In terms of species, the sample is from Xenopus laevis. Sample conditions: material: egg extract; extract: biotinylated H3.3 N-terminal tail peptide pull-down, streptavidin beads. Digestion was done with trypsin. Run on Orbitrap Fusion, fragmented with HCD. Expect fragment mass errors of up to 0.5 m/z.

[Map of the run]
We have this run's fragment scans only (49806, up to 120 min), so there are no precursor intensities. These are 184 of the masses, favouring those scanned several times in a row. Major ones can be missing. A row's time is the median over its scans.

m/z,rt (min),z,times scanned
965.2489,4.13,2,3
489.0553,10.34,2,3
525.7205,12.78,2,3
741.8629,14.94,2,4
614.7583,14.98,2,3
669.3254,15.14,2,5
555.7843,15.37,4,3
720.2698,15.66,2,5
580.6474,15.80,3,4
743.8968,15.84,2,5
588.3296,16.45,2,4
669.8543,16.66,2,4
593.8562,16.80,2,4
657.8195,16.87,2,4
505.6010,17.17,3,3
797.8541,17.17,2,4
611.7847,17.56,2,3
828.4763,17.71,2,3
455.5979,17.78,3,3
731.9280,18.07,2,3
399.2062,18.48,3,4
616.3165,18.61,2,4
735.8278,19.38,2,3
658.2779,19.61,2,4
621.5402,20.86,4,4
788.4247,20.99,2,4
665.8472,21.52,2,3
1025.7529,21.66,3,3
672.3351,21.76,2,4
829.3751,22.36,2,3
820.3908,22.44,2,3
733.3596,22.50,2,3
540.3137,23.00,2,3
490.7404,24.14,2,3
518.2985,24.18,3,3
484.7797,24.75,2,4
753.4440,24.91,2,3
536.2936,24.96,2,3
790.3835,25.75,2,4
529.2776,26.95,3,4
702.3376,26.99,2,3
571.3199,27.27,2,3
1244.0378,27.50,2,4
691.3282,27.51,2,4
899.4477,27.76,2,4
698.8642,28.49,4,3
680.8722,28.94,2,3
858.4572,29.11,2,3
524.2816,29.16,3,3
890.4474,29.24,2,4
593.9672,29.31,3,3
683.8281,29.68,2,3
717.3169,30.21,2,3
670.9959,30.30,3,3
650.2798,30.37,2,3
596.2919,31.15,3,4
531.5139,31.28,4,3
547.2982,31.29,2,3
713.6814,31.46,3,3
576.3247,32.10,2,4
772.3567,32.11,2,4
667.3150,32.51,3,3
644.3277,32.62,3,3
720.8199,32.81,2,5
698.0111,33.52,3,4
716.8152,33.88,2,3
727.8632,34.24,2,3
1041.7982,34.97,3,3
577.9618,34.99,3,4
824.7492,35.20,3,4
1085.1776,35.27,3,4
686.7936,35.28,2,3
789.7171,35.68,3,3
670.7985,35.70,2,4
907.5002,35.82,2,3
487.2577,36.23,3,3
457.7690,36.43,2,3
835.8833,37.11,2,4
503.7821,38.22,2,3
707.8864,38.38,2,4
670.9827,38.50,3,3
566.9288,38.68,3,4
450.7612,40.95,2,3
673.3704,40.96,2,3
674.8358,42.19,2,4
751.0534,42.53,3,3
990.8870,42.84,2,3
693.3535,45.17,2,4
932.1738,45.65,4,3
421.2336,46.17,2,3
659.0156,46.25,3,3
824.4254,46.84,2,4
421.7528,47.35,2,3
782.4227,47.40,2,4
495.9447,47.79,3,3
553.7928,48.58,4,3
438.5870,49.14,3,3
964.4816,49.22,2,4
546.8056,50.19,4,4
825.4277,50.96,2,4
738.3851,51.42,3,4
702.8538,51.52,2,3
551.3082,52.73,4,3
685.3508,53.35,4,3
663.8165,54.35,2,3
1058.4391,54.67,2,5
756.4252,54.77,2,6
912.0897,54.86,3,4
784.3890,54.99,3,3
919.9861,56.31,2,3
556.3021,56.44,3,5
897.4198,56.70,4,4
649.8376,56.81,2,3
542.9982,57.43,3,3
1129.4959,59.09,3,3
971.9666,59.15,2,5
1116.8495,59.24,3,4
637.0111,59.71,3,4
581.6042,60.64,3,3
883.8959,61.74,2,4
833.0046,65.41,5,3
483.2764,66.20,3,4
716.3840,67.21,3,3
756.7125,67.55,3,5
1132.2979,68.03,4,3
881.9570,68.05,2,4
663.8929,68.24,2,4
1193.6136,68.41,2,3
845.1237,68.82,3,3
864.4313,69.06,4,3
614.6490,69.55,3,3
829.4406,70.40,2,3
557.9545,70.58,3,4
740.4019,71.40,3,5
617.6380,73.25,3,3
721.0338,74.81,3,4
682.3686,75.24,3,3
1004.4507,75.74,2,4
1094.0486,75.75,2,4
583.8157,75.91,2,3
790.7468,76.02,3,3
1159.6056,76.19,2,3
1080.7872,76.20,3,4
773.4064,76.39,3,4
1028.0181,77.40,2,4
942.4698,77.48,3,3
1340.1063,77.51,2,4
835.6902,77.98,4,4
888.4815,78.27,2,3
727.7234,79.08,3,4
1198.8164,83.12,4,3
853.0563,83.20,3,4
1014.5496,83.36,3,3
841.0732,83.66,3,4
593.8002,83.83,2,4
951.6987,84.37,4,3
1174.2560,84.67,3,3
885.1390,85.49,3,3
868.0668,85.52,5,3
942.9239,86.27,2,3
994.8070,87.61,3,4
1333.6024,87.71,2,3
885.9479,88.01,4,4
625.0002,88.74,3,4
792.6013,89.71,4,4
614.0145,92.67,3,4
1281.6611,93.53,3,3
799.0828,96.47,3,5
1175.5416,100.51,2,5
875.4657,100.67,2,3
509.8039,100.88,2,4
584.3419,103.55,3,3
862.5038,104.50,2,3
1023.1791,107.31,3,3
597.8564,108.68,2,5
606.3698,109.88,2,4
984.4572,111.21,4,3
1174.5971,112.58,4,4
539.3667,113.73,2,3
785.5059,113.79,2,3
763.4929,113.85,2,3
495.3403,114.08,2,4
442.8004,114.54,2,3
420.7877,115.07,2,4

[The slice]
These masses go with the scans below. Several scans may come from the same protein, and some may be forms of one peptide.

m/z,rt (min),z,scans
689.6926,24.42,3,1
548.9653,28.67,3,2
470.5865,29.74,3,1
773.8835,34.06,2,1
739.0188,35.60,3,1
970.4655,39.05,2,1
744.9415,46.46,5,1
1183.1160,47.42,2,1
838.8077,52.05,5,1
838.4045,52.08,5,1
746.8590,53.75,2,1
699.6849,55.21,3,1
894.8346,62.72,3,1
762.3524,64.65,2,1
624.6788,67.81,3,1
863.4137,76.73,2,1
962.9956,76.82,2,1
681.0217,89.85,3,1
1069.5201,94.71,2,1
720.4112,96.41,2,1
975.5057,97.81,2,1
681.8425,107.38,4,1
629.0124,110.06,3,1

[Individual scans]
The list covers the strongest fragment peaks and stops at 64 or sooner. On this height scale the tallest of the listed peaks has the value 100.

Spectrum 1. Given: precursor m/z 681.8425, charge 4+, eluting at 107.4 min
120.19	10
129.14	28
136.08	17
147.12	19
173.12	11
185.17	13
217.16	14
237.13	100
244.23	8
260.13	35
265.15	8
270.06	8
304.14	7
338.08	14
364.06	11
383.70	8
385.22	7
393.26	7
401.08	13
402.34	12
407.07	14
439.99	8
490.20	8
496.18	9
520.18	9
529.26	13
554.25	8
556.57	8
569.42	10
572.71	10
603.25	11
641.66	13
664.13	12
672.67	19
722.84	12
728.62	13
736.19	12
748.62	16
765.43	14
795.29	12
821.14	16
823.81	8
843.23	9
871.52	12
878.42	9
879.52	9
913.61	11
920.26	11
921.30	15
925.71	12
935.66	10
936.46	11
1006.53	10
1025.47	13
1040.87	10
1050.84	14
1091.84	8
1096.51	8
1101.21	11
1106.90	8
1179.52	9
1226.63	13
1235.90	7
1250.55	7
Assigned peaks: 147.12 = y1, 260.13 = y2, 529.26 = y5, 765.43 = y7, 383.70 = y7^2, 878.42 = y8, 439.99 = y8^2, 1006.53 = y9, 265.15 = b2, 672.67 = b11^2, 795.29 = b13^2, 129.14 = y1-H2O, 237.13 = a2, 338.08 = a3, 120.19 = imm(F), 136.08 = imm(Y)
Proposed sequence: TYTDFETLEKDFVEQLVHPGDLK (prob. 0.90)
From: Tyrosine--tRNA ligase (yars1.L, A0A1L8HFS5)

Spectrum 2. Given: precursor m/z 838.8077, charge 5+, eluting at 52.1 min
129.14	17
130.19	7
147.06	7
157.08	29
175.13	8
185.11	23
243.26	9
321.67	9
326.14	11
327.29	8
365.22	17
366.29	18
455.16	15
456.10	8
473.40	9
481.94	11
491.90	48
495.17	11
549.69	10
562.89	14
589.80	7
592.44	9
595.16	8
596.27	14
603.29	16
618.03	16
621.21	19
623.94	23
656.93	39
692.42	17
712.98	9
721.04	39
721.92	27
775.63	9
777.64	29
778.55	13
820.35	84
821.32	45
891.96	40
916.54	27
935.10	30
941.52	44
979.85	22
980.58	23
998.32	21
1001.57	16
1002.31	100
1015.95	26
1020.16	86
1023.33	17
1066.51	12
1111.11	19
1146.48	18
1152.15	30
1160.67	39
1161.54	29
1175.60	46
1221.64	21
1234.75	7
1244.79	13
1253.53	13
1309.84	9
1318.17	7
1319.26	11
Assigned peaks: 175.13 = y1, 491.90 = y8^2, 656.93 = y11^2, 721.04 = y12^2, 777.64 = y13^2, 891.96 = y23^3, 185.11 = b2, 562.89 = b10^2, 1253.53 = b11, 1111.11 = b19^2, 1160.67 = b20^2, 1318.17 = b23^2, 157.08 = a2 or y1-H2O, 935.10 = y16^2 or y24-H2O^3
Proposed sequence: LASEQHAEEEEDFAEERYGVPSMIQSQDKPDRVLVR as its M+2 isotope (prob. 0.90)
From: Aspartate--tRNA ligase, cytoplasmic (dars1.L, A0A8J0TR49)

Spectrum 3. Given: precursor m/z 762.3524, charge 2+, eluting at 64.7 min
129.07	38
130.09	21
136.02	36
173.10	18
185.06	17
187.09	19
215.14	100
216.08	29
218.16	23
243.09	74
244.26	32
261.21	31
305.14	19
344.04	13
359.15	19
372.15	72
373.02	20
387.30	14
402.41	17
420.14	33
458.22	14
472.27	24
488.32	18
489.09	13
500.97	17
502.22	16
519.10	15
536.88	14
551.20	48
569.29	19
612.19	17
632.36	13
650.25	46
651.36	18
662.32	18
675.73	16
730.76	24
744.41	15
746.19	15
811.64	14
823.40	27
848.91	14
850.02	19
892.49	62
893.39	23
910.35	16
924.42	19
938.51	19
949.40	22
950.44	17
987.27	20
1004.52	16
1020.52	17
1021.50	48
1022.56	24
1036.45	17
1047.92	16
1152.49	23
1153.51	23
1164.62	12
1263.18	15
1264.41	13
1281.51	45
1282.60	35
Assigned peaks: 218.16 = y2, 305.14 = y3, 420.14 = y4, 551.20 = y5, 650.25 = y6, 892.49 = y8, 1021.50 = y9, 1152.49 = y10, 1281.51 = y11, 243.09 = b2, 372.15 = b3, 129.07 = y1-H2O, 215.14 = a2, 373.02 = b3 M+1, 651.36 = y6 M+1, 893.39 = y8 M+1, 1022.56 = y9 M+1, 1282.60 = y11 M+1
Proposed sequence: LEEMEEIVMDSAK (prob. 0.99)
From: Nucleolar protein 56 (nop56.L, Q90W60)

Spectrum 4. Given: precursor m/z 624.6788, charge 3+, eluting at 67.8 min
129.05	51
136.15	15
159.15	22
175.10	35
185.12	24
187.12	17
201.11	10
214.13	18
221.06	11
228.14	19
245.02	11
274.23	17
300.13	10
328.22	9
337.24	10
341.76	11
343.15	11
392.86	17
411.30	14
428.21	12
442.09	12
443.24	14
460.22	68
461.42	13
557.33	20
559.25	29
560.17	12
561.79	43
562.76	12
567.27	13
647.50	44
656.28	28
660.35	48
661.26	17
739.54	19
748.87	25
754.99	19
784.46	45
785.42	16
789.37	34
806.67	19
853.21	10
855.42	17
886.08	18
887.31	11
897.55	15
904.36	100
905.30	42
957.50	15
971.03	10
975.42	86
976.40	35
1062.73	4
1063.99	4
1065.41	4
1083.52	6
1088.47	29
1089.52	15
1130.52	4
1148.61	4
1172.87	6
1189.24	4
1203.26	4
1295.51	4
Assigned peaks: 175.10 = y1, 274.23 = y2, 460.22 = y3, 559.25 = y4, 660.35 = y5, 789.37 = y6, 904.36 = y7, 975.42 = y8, 1088.47 = y9, 228.14 = b2, 343.15 = b3, 557.33 = b5, 656.28 = b6, 784.46 = b7, 392.86 = b7^2, 897.55 = b8, 1083.52 = b10, 443.24 = y3-NH3, 1065.41 = b10-H2O, 1295.51 = b12-H2O, 428.21 = a4, 159.15 = imm(W), 560.17 = y4 M+1, 661.26 = y5 M+1, 785.42 = b7 M+1, 905.30 = y7 M+1, 976.40 = y8 M+1, 1089.52 = y9 M+1
Proposed sequence: VKDLTVQIADETVWVR (prob. 0.99)
From: Aspartate--tRNA ligase, cytoplasmic (dars1.L, A0A8J0TR49)

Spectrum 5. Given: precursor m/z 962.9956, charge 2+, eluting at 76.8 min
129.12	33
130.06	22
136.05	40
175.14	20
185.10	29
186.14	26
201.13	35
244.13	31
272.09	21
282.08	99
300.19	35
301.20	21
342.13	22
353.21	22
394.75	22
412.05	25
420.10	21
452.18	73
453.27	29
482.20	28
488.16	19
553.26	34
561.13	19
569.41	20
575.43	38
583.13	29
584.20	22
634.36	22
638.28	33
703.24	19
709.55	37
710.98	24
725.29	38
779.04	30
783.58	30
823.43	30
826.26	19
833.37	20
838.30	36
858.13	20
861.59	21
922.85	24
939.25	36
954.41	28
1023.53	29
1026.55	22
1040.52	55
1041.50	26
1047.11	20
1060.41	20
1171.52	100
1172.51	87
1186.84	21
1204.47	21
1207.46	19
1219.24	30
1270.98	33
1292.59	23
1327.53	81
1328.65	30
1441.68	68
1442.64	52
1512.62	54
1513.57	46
Assigned peaks: 482.20 = y4, 725.29 = y6, 838.30 = y7, 939.25 = y8, 1040.52 = y9, 1171.52 = y10, 1327.53 = y12, 1441.68 = y13, 1512.62 = y14, 201.13 = b2, 300.19 = b3, 1023.53 = y9-NH3, 282.08 = b3-H2O, 638.28 = b7-NH3, 272.09 = a3, 136.05 = imm(Y), 1041.50 = y9 M+1, 1172.51 = y10 M+1, 1442.64 = y13 M+1, 1513.57 = y14 M+1
Proposed sequence: LSVLANGVMTTIQDRYGS (prob. 0.99)
From: ADP-ribosylation factor GTPase-activating protein 3 (XELAEV_18019735mg, A0A974HQB7)

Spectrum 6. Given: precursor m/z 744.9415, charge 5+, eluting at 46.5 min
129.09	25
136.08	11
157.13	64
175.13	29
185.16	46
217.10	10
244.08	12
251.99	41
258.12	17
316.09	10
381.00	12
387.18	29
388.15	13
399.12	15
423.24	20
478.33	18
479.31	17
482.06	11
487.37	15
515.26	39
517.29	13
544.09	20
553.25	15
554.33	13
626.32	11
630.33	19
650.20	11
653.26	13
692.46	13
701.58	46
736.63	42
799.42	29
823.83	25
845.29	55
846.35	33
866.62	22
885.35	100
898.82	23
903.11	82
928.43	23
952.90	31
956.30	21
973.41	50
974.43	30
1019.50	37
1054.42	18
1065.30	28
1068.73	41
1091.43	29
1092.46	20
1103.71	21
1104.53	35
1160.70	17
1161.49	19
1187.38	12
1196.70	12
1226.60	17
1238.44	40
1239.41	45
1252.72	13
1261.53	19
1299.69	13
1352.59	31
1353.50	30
Assigned peaks: 175.13 = y1, 387.18 = y3, 515.26 = y4, 258.12 = y4^2, 630.33 = y5, 845.29 = y7, 423.24 = y7^2, 973.41 = y8, 487.37 = y8^2, 701.58 = y12^2, 626.32 = y16^3, 1103.71 = y19^2, 1019.50 = y26^3, 185.16 = b2, 1160.70 = b20^2, 1252.72 = b22^2, 244.08 = a3, 157.13 = a2 or y1-H2O, 136.08 = imm(Y), 846.35 = y7 M+1, 974.43 = y8 M+1
Proposed sequence: LASEQHAEEEEDFAEERYGVPSMIQSQDKPDR (prob. 0.99)
From: Aspartate--tRNA ligase, cytoplasmic (dars1.L, A0A8J0TR49)

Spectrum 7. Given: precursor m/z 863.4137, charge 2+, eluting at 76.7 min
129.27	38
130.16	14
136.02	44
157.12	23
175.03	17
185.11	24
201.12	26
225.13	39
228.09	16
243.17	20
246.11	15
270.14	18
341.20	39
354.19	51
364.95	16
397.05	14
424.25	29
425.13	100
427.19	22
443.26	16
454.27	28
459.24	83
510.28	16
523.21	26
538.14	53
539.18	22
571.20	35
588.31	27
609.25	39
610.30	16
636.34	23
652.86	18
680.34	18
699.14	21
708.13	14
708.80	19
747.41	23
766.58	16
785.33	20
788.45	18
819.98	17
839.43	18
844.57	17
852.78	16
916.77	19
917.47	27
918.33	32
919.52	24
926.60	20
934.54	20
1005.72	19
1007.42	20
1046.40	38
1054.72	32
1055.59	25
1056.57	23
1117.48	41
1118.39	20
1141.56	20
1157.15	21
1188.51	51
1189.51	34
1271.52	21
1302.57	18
Assigned peaks: 459.24 = y4, 588.31 = y5, 788.45 = y7, 917.47 = y8, 1046.40 = y9, 1117.48 = y10, 1188.51 = y11, 225.13 = b2, 354.19 = b3, 425.13 = b4, 538.14 = b5, 609.25 = b6, 680.34 = b7, 510.28 = a5, 539.18 = b5 M+1, 610.30 = b6 M+1, 1118.39 = y10 M+1, 1189.51 = y11 M+1
Proposed sequence: (-17.03)-QLEALAAEEAEEPSQK (prob. 0.99)
From: Nucleolar protein 56 (nop56.L, Q90W60)

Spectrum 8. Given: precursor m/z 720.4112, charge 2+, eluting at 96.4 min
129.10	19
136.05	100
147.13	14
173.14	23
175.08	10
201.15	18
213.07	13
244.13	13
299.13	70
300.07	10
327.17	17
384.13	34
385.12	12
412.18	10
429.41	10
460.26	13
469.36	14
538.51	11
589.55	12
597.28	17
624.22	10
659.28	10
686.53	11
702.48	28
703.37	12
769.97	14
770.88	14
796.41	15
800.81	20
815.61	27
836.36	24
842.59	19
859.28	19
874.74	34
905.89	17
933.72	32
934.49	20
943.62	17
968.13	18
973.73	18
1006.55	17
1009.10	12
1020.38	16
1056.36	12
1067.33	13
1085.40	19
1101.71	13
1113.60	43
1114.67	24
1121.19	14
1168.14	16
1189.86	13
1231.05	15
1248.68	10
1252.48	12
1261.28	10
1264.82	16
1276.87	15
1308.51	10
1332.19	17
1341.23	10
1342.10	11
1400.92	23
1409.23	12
Assigned peaks: 147.13 = y1, 460.26 = y4, 589.55 = y5, 702.48 = y6, 815.61 = y7, 943.62 = y8, 1113.60 = y10, 1276.87 = y11, 327.17 = b2, 384.13 = b3, 129.10 = y1-H2O, 299.13 = a2, 469.36 = a4, 597.28 = a5, 385.12 = b3 M+1, 703.37 = y6 M+1, 1114.67 = y10 M+1
Proposed sequence: YYGLQILETVIK (prob. 0.99)
From: a variant or close relative of Exportin-1 (xpo1.S, Q6NS03)

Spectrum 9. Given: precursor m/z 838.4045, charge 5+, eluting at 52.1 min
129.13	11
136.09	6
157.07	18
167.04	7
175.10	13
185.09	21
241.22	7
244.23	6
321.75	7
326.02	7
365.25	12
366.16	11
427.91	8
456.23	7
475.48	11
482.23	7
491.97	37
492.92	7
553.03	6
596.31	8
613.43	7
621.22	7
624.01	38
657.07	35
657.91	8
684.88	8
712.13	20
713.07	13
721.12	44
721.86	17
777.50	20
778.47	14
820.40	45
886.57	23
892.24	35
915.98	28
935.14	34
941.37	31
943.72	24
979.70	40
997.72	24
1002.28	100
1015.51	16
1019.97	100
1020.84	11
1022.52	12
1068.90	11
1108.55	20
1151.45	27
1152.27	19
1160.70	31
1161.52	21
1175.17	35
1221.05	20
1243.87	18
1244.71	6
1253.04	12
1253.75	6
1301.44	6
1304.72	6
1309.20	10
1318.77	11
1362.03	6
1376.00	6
Relative to scan 6, this peptide measures about 467.32 Da heavier. Recurring here: scan 6's b2, b20^2, b22^2 and y1. Moved by the same mass, divided by the ion's charge: that scan's y4^2 to 491.97 (y8^2 here), y7^2 to 657.07 (y11^2 here), y8^2 to 721.12 (y12^2 here), y26^3 to 1175.17 (y30^3 here).
Assigned peaks: 175.10 = y1, 321.75 = y5^2, 427.91 = y7^2, 491.97 = y8^2, 613.43 = y10^2, 657.07 = y11^2, 721.12 = y12^2, 777.50 = y13^2, 886.57 = y15^2, 892.24 = y23^3, 1022.52 = y26^3, 1108.55 = y28^3, 1175.17 = y30^3, 185.09 = b2, 1253.75 = b11, 684.88 = b12^2, 1160.70 = b20^2, 1253.04 = b22^2, 167.04 = b2-H2O, 1309.20 = b23-H2O^2, 244.23 = a3, 157.07 = a2 or y1-H2O, 935.14 = y16^2 or y24-H2O^3, 1151.45 = y29^3 or b20-H2O^2, 136.09 = imm(Y)
Proposed sequence: LASEQHAEEEEDFAEERYGVPSMIQSQDKPDRVLVR (prob. 0.99)
From: Aspartate--tRNA ligase, cytoplasmic (dars1.L, A0A8J0TR49)

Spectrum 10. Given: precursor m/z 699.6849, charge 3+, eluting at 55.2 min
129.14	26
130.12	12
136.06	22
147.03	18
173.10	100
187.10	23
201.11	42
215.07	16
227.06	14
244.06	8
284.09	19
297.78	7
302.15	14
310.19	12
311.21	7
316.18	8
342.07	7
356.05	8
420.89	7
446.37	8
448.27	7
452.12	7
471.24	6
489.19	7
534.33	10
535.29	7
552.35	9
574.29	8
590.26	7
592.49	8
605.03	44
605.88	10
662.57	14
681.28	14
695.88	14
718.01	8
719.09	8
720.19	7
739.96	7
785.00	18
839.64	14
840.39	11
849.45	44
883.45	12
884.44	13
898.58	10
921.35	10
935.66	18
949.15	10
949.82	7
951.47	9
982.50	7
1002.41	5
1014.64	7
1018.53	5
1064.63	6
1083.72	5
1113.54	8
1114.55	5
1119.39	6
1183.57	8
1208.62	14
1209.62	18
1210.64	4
Assigned peaks: 147.03 = y1, 310.19 = y2, 883.45 = y7, 982.50 = y8, 1208.62 = y10, 605.03 = y10^2, 662.57 = y11^2, 898.58 = y15^2, 949.15 = y16^2, 201.11 = b2, 302.15 = b3, 681.28 = b12^2, 129.14 = y1-H2O, 590.26 = y5-H2O, 284.09 = b3-H2O, 173.10 = a2, 840.39 = y14-NH3^2 or y14-H2O^2, 136.06 = imm(Y)
Proposed sequence: SLTVEEDDPEVFKQAVYK (prob. 0.99)
From: DnaJ homolog subfamily C member 8 (XELAEV_18015121mg, A0A974DHF0)

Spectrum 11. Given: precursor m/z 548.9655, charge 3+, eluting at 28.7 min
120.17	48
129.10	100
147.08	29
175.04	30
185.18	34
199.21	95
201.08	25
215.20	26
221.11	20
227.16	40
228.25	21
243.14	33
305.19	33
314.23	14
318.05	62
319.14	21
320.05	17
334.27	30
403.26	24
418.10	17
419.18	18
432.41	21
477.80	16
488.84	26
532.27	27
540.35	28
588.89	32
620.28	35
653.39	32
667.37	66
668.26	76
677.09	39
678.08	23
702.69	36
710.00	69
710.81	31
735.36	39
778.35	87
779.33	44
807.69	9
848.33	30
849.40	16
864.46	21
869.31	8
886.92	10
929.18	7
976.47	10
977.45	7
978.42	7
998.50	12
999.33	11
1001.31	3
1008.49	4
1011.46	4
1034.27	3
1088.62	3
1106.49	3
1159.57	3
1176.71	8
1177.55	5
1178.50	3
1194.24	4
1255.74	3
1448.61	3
Assigned peaks: 147.08 = y1, 419.18 = y4, 620.28 = y7, 735.36 = y8, 848.33 = y9, 976.47 = y10, 488.84 = y10^2, 1176.71 = y12, 588.89 = y12^2, 653.39 = y13^2, 710.00 = y14^2, 227.16 = b2, 540.35 = b5, 129.10 = y1-H2O, 314.23 = y3-H2O, 1159.57 = y12-NH3, 1008.49 = b9-NH3, 199.21 = a2, 849.40 = y9 M+1, 977.45 = y10 M+1, 1177.55 = y12 M+1
Proposed sequence: IILEAEKIDGGSSQGK (prob. 0.99)
From: GTP-binding protein Rheb (rheb.L, Q7ZYE5)

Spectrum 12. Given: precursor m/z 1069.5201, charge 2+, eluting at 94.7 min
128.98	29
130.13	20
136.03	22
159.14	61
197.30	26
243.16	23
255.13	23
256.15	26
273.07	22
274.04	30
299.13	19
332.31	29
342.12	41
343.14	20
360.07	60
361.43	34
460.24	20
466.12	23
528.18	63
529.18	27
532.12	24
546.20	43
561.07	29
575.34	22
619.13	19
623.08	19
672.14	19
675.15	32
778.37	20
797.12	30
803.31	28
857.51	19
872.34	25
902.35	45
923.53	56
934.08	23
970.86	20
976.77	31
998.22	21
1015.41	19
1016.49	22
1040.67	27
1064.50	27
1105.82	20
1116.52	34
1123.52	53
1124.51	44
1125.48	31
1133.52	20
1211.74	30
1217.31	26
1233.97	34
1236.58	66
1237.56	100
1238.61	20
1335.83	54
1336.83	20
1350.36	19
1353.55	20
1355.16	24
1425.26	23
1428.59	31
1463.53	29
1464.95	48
Assigned peaks: 923.53 = y8, 1123.52 = y10, 1236.58 = y11, 1335.83 = y12, 797.12 = y14^2, 273.07 = b2, 360.07 = b3, 546.20 = b4, 675.15 = b5, 803.31 = b6, 902.35 = b7, 1015.41 = b8, 128.98 = y1-H2O, 575.34 = y5-NH3, 255.13 = b2-H2O, 342.12 = b3-H2O, 528.18 = b4-H2O, 159.14 = imm(W), 529.18 = b4-H2O M+1, 1124.51 = y10 M+1, 1336.83 = y12 M+1
Proposed sequence: (+42.01)-TESWEQVLSISEDKVSMK (prob. 0.99)
From: Cysteine--tRNA ligase, cytoplasmic (cars1.S, A0A1L8GE24)

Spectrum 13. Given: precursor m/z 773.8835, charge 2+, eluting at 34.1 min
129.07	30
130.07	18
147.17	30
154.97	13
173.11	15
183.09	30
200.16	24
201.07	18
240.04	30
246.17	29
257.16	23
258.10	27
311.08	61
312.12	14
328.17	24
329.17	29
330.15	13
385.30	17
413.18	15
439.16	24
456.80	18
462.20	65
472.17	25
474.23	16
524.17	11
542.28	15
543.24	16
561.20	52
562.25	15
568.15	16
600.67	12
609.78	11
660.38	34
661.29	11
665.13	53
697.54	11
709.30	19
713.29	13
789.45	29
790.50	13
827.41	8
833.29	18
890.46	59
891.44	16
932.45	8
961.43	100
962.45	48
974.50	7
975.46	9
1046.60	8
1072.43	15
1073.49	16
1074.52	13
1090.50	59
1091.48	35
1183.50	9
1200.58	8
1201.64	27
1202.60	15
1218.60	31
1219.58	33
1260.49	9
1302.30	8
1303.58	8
Assigned peaks: 147.17 = y1, 246.17 = y2, 462.20 = y4, 561.20 = y5, 660.38 = y6, 789.45 = y7, 890.46 = y8, 961.43 = y9, 1090.50 = y10, 1218.60 = y11, 609.78 = y11^2, 709.30 = y13^2, 201.07 = b2, 329.17 = b3, 129.07 = y1-H2O, 1073.49 = y10-NH3, 1200.58 = y11-H2O, 183.09 = b2-H2O, 311.08 = b3-H2O, 439.16 = b4-H2O, 568.15 = b5-H2O, 173.11 = a2, 562.25 = y5 M+1, 661.29 = y6 M+1, 790.50 = y7 M+1, 891.44 = y8 M+1, 962.45 = y9 M+1, 1074.52 = y10-NH3 M+1, 1091.48 = y10 M+1
Proposed sequence: EAQQEATEVVSEVK (prob. 0.99)
From: Nucleolar protein 56 (nop56.L, Q90W60)

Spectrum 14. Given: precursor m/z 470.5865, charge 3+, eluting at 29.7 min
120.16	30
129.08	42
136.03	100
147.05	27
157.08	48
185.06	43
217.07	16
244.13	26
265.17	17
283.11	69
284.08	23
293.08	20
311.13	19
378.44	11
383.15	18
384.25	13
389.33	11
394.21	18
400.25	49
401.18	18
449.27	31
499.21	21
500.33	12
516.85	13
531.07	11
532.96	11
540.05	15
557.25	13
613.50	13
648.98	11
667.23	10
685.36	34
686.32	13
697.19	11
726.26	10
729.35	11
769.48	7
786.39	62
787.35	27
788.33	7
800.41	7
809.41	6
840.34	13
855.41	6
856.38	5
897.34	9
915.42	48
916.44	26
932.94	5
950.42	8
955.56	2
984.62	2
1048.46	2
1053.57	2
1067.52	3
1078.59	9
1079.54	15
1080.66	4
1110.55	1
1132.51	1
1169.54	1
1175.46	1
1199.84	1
Assigned peaks: 147.05 = y1, 400.25 = y3, 499.21 = y4, 685.36 = y6, 786.39 = y7, 394.21 = y7^2, 915.42 = y8, 1078.59 = y9, 540.05 = y9^2, 613.50 = y10^2, 648.98 = y11^2, 185.06 = b2, 129.08 = y1-H2O, 449.27 = y8-H2O^2, 157.08 = a2, 383.15 = y3-NH3 or b7-H2O^2, 120.16 = imm(F), 136.03 = imm(Y), 401.18 = y3 M+1, 686.32 = y6 M+1, 787.35 = y7 M+1, 916.44 = y8 M+1
Proposed sequence: LAFYETGEVPRK (prob. 0.99)
From: Nucleolar protein 56 (nop56.L, Q90W60)

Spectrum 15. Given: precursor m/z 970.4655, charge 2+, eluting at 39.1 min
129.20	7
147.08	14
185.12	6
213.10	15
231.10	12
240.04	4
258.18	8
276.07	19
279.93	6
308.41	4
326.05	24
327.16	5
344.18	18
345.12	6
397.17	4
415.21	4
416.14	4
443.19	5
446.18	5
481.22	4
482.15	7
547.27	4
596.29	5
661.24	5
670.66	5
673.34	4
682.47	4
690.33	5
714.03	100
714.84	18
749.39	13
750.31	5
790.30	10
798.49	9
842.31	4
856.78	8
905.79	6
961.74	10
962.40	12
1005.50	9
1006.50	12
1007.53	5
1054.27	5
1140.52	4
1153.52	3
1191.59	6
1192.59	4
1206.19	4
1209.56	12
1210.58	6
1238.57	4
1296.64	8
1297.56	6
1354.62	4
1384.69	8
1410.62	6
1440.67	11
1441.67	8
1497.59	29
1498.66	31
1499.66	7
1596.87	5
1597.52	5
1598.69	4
Assigned peaks: 147.08 = y1, 276.07 = y2, 446.18 = y4, 547.27 = y5, 661.24 = y6, 790.30 = y7, 1005.50 = y9, 1209.56 = y11, 1296.64 = y12, 1440.67 = y14, 1497.59 = y15, 749.39 = y15^2, 1596.87 = y16, 231.10 = b2, 344.18 = b3, 443.19 = b4, 258.18 = y2-H2O, 1191.59 = y11-H2O, 596.29 = y11-H2O^2, 213.10 = b2-H2O, 326.05 = b3-H2O, 482.15 = b5-H2O, 415.21 = a4, 961.74 = precursor-H2O^2, 962.40 = precursor-NH3^2, 1210.58 = y11 M+1, 1297.56 = y12 M+1, 1441.67 = y14 M+1, 1498.66 = y15 M+1
Proposed sequence: ETLVGGSSGFSQENTAVEK (prob. 0.99)
From: Nuclear autoantigenic sperm protein (XELAEV_18023070mg, A0A974D3F5)

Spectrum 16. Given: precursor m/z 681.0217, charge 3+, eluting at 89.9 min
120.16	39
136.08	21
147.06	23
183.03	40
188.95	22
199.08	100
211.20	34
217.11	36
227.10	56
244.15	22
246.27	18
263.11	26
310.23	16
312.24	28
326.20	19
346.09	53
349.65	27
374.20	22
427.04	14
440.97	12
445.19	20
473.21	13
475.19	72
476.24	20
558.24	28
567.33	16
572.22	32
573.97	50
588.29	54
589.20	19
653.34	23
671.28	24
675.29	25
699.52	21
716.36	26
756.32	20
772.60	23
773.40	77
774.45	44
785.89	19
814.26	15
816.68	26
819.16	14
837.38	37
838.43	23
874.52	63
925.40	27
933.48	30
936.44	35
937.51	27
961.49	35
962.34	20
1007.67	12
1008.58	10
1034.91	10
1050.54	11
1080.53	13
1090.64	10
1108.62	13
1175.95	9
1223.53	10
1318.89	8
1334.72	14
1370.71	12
Assigned peaks: 147.06 = y1, 246.27 = y2, 374.20 = y3, 475.19 = y4, 588.29 = y5, 716.36 = y6, 773.40 = y7, 874.52 = y8, 961.49 = y9, 1108.62 = y10, 1223.53 = y11, 1370.71 = y12, 227.10 = b2, 572.22 = b5, 671.28 = b6, 933.48 = b8, 1080.53 = b9, 653.34 = b6-H2O, 199.08 = a2, 675.29 = precursor-H2O^3, 120.16 = imm(F), 476.24 = y4 M+1, 589.20 = y5 M+1, 774.45 = y7 M+1, 962.34 = y9 M+1
Proposed sequence: LLSEEVFDFSTGQITQVK (prob. 0.99)
From: Exportin-1 (xpo1.S, Q6NS03)

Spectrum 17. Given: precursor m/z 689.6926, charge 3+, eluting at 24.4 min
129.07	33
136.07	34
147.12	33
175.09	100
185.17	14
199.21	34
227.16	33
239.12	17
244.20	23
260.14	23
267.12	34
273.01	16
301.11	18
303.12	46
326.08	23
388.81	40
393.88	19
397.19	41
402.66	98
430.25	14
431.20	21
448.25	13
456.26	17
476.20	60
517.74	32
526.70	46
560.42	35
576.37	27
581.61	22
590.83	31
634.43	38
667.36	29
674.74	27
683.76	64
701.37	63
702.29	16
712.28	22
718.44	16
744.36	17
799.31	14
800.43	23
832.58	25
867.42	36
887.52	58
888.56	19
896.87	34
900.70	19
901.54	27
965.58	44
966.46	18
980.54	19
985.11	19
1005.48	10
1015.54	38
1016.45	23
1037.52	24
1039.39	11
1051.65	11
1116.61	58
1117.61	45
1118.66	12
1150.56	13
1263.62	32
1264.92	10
Assigned peaks: 175.09 = y1, 303.12 = y2, 701.37 = y6, 800.43 = y7, 887.52 = y8, 1015.54 = y9, 1116.61 = y10, 1263.62 = y11, 744.36 = y13^2, 965.58 = y17^2, 267.12 = b2, 667.36 = b6, 402.66 = b7^2, 476.20 = b8^2, 526.70 = b9^2, 590.83 = b10^2, 634.43 = b11^2, 456.26 = b12^3, 712.28 = b13^2, 517.74 = b9-H2O^2, 674.74 = b12-H2O^2, 239.12 = a2, 702.29 = y6 M+1, 888.56 = y8 M+1, 1016.45 = y9 M+1, 1117.61 = y10 M+1
Proposed sequence: HEEAISHFTQSVGVIEKR (prob. 0.99)
From: Nuclear autoantigenic sperm protein (XELAEV_18023070mg, A0A974D3F5)

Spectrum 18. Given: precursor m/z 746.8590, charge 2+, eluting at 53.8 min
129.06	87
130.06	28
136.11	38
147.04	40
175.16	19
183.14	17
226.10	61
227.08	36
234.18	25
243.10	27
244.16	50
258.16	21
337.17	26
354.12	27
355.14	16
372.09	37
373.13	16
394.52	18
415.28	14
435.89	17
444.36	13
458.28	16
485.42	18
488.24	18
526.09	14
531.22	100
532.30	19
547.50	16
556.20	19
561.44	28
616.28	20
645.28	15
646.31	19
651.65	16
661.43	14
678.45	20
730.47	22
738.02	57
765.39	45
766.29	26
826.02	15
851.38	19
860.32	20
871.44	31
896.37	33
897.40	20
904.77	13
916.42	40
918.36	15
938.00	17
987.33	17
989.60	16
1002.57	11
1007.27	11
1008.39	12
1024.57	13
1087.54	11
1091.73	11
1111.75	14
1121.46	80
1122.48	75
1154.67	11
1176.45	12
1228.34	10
Assigned peaks: 147.04 = y1, 234.18 = y2, 531.22 = y5, 678.45 = y6, 765.39 = y7, 896.37 = y8, 1024.57 = y9, 1121.46 = y10, 561.44 = y10^2, 244.16 = b2, 372.09 = b3, 129.06 = y1-H2O, 226.10 = b2-H2O, 354.12 = b3-H2O, 738.02 = precursor-H2O^2, 532.30 = y5 M+1, 766.29 = y7 M+1, 897.40 = y8 M+1
Proposed sequence: QDQPQMSFPSLSK (prob. 0.98)
From: Histone H2A/H2B/H3 domain-containing protein (XELAEV_18044525mg, A0A974BYZ7)

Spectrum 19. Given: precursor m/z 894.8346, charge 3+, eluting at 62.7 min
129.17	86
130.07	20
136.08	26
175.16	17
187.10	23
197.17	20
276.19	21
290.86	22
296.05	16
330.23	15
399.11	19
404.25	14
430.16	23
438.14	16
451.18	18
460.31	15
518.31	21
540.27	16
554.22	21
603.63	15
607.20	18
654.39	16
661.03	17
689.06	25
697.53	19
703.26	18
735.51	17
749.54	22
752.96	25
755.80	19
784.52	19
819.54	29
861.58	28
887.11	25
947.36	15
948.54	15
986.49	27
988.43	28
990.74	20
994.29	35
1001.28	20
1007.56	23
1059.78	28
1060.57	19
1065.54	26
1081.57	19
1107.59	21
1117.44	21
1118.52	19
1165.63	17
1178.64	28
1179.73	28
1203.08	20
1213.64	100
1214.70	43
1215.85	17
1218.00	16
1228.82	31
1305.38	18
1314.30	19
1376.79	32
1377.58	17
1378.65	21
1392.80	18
Assigned peaks: 276.19 = y2, 404.25 = y4, 1213.64 = y12, 1376.79 = y13, 689.06 = y13^2, 752.96 = y14^2, 1081.57 = y21^2, 1228.82 = y24^2, 451.18 = b4, 1107.59 = b11, 554.22 = b11^2, 1178.64 = b12, 735.51 = b14^2, 129.17 = y1-H2O, 819.54 = b16^2 or y24^3, 136.08 = imm(Y), 1214.70 = y12 M+1
Proposed sequence: LISHAGSLTNLAKYPASTVQILGAEK (prob. 0.90)
From: Nucleolar protein 56 (nop56.L, Q90W60)

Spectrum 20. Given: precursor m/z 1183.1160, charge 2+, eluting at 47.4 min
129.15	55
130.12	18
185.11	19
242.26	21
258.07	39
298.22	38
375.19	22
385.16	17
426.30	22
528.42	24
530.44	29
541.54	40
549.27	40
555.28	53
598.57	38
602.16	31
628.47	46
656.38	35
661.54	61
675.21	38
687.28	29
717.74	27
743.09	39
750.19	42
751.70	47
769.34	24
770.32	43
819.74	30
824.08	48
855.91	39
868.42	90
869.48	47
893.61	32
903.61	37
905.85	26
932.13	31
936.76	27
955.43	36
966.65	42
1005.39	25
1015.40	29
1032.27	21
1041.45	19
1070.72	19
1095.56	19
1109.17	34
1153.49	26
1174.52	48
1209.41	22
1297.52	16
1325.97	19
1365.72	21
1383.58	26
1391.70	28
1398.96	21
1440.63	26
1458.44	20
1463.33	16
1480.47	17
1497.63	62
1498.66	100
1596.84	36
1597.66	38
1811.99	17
Against scan 15, the neutral mass is about 425.30 Da heavier. Recurring here: scan 15's y6, y9, y11, y14, y15 and y16. Moved by the same mass: scan 15's b2 to 656.38 (b6 here), b3 to 769.34 (b7 here), b4 to 868.42 (b8 here).
Assigned peaks: 375.19 = y3, 661.54 = y6, 1005.39 = y9, 1209.41 = y11, 1383.58 = y13, 1440.63 = y14, 1497.63 = y15, 1596.84 = y16, 855.91 = y17^2, 905.85 = y18^2, 185.11 = b2, 298.22 = b3, 426.30 = b4, 555.28 = b5, 656.38 = b6, 769.34 = b7, 868.42 = b8, 129.15 = y1-H2O, 1365.72 = y13-H2O, 1174.52 = precursor-H2O^2, 869.48 = b8 M+1, 1597.66 = y16 M+1
Proposed sequence: IALKETLVGGSSGFSQENTAVEK (prob. 0.99)
From: Nuclear autoantigenic sperm protein (XELAEV_18023070mg, A0A974D3F5)

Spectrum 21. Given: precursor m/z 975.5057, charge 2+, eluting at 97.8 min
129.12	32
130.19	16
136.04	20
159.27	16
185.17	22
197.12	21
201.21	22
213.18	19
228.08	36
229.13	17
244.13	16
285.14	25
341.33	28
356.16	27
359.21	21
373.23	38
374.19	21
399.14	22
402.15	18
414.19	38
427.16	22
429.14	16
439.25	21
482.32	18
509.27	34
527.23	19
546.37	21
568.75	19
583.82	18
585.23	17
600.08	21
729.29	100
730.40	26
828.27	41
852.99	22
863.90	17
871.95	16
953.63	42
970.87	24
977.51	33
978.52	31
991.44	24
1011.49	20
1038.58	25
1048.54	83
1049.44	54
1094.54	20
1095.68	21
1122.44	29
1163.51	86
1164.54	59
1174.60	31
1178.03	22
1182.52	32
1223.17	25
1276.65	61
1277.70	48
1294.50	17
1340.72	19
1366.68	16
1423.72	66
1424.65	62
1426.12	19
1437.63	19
Assigned peaks: 402.15 = y3, 729.29 = y6, 828.27 = y7, 991.44 = y8, 1048.54 = y9, 1163.51 = y10, 1276.65 = y11, 1423.72 = y12, 414.19 = b4, 527.23 = b5, 1122.44 = b10, 509.27 = b5-H2O, 1094.54 = a10, 136.04 = imm(Y), 730.40 = y6 M+1, 1049.44 = y9 M+1, 1164.54 = y10 M+1, 1277.70 = y11 M+1, 1424.65 = y12 M+1
Proposed sequence: EGINIFLDGYVPTENLR (prob. 0.98)
From: ATP-binding cassette sub-family E member 1 (abce1.S, Q7ZWZ3)

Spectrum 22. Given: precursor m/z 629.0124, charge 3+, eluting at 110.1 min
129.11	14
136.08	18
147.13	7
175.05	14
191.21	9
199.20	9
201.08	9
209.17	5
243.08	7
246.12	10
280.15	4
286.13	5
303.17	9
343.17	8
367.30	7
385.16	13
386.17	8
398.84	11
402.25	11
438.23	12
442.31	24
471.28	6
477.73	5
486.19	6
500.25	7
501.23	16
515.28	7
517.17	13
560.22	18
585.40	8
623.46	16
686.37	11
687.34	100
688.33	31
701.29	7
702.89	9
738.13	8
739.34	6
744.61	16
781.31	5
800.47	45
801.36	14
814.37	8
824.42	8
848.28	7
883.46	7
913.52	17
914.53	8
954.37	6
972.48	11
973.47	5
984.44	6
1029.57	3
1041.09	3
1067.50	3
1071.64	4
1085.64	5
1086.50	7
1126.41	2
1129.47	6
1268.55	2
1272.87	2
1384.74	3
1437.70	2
Assigned peaks: 175.05 = y1, 246.12 = y2, 303.17 = y3, 402.25 = y4, 501.23 = y5, 687.34 = y7, 800.47 = y8, 913.52 = y9, 984.44 = y10, 1071.64 = y11, 517.17 = b5, 701.29 = b7, 814.37 = b8, 972.48 = b10, 1085.64 = b11, 1384.74 = b14, 286.13 = y3-NH3, 385.16 = y4-NH3, 201.08 = b2-H2O, 500.25 = b5-NH3, 883.46 = b9-H2O, 442.31 = b9-H2O^2, 954.37 = b10-H2O, 477.73 = b10-H2O^2, 1067.50 = b11-H2O, 688.33 = y7 M+1, 801.36 = y8 M+1, 914.53 = y9 M+1, 973.47 = b10 M+1
Proposed sequence: MSQVAPSLSALIGEVVGAR (prob. 0.99)
From: Nucleolar protein 56 (nop56.L, Q90W60)

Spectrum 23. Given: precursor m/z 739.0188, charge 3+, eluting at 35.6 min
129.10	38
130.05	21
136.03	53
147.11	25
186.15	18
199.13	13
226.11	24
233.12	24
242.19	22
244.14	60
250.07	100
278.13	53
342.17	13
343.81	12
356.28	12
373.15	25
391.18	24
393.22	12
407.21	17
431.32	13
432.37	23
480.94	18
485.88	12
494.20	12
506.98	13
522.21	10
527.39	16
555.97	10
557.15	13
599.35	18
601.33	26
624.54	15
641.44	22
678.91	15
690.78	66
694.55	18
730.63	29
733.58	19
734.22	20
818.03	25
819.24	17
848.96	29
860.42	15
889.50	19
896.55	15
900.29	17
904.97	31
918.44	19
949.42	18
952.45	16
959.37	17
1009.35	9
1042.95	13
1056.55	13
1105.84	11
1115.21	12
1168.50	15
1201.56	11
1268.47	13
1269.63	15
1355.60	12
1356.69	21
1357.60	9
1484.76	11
Assigned peaks: 147.11 = y1, 244.14 = y2, 407.21 = y3, 494.20 = y4, 641.44 = y5, 952.45 = y8, 1268.47 = y11, 1355.60 = y12, 848.96 = y15^2, 278.13 = b2, 391.18 = b3, 860.42 = b7, 904.97 = b16^2, 129.10 = y1-H2O, 226.11 = y2-H2O, 373.15 = b3-H2O, 250.07 = a2, 136.03 = imm(Y)
Proposed sequence: NYIQNVQSTSQSHSFSYPK (prob. 0.99)
From: Nuclear pore complex protein Nup153 (nup153.S, A0A1L8FSD4)

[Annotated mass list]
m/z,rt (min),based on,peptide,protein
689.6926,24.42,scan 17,HEEAISHFTQSVGVIEKR,Nuclear autoantigenic sperm protein (A0A974D3F5)
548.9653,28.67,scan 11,IILEAEKIDGGSSQGK,rheb.L
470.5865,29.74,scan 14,LAFYETGEVPRK,nop56.L
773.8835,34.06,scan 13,EAQQEATEVVSEVK,nop56.L
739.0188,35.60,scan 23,NYIQNVQSTSQSHSFSYPK,nup153.S
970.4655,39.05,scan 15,ETLVGGSSGFSQENTAVEK,Nuclear autoantigenic sperm protein (A0A974D3F5)
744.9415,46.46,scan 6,LASEQHAEEEEDFAEERYGVPSMIQSQDKPDR,dars1.L
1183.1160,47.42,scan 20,IALKETLVGGSSGFSQENTAVEK,Nuclear autoantigenic sperm protein (A0A974D3F5)
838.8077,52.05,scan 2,LASEQHAEEEEDFAEERYGVPSMIQSQDKPDRVLVR as its M+2 isotope,dars1.L
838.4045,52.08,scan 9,LASEQHAEEEEDFAEERYGVPSMIQSQDKPDRVLVR,dars1.L
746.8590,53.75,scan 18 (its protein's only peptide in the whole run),QDQPQMSFPSLSK,Histone H2A/H2B/H3 domain-containing protein (A0A974BYZ7) (rests on one peptide)
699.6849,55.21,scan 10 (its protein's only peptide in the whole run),SLTVEEDDPEVFKQAVYK,DnaJ homolog subfamily C member 8 (A0A974DHF0) (rests on one peptide)
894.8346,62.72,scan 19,LISHAGSLTNLAKYPASTVQILGAEK,nop56.L
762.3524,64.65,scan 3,LEEMEEIVMDSAK,nop56.L
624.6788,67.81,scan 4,VKDLTVQIADETVWVR,dars1.L
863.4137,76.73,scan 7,(-17.03)-QLEALAAEEAEEPSQK,nop56.L
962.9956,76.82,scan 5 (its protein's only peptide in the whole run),LSVLANGVMTTIQDRYGS,ADP-ribosylation factor GTPase-activating protein 3 (A0A974HQB7) (rests on one peptide)
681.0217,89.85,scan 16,LLSEEVFDFSTGQITQVK,xpo1.S
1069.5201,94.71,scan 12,(+42.01)-TESWEQVLSISEDKVSMK,cars1.S
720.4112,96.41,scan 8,YYGLQILETVIK,a variant or close relative of xpo1.S
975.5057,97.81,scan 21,EGINIFLDGYVPTENLR,abce1.S
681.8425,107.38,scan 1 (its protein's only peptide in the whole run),TYTDFETLEKDFVEQLVHPGDLK,yars1.L (rests on one peptide)
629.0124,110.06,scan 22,MSQVAPSLSALIGEVVGAR,nop56.L

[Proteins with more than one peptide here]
- Scans 2, 4, 6 and 9: 3 peptides of Aspartate--tRNA ligase, cytoplasmic (dars1.L, A0A8J0TR49). These scans cover residues 44-95 of its 533 residues.
- Scans 3, 7, 13, 14, 19 and 22: 6 peptides of Nucleolar protein 56 (nop56.L, Q90W60). These scans cover residues 228-240, 289-333, 405-416, 423-436 and 453-468 of its 532 residues.
- Scans 8 and 16: 2 peptides of Exportin-1 (xpo1.S, Q6NS03) or of its close relatives.
- Scans 15, 17 and 20: 3 peptides of Nuclear autoantigenic sperm protein (XELAEV_18023070mg, A0A974D3F5). These scans cover residues 422-439 and 491-513 of its 591 residues.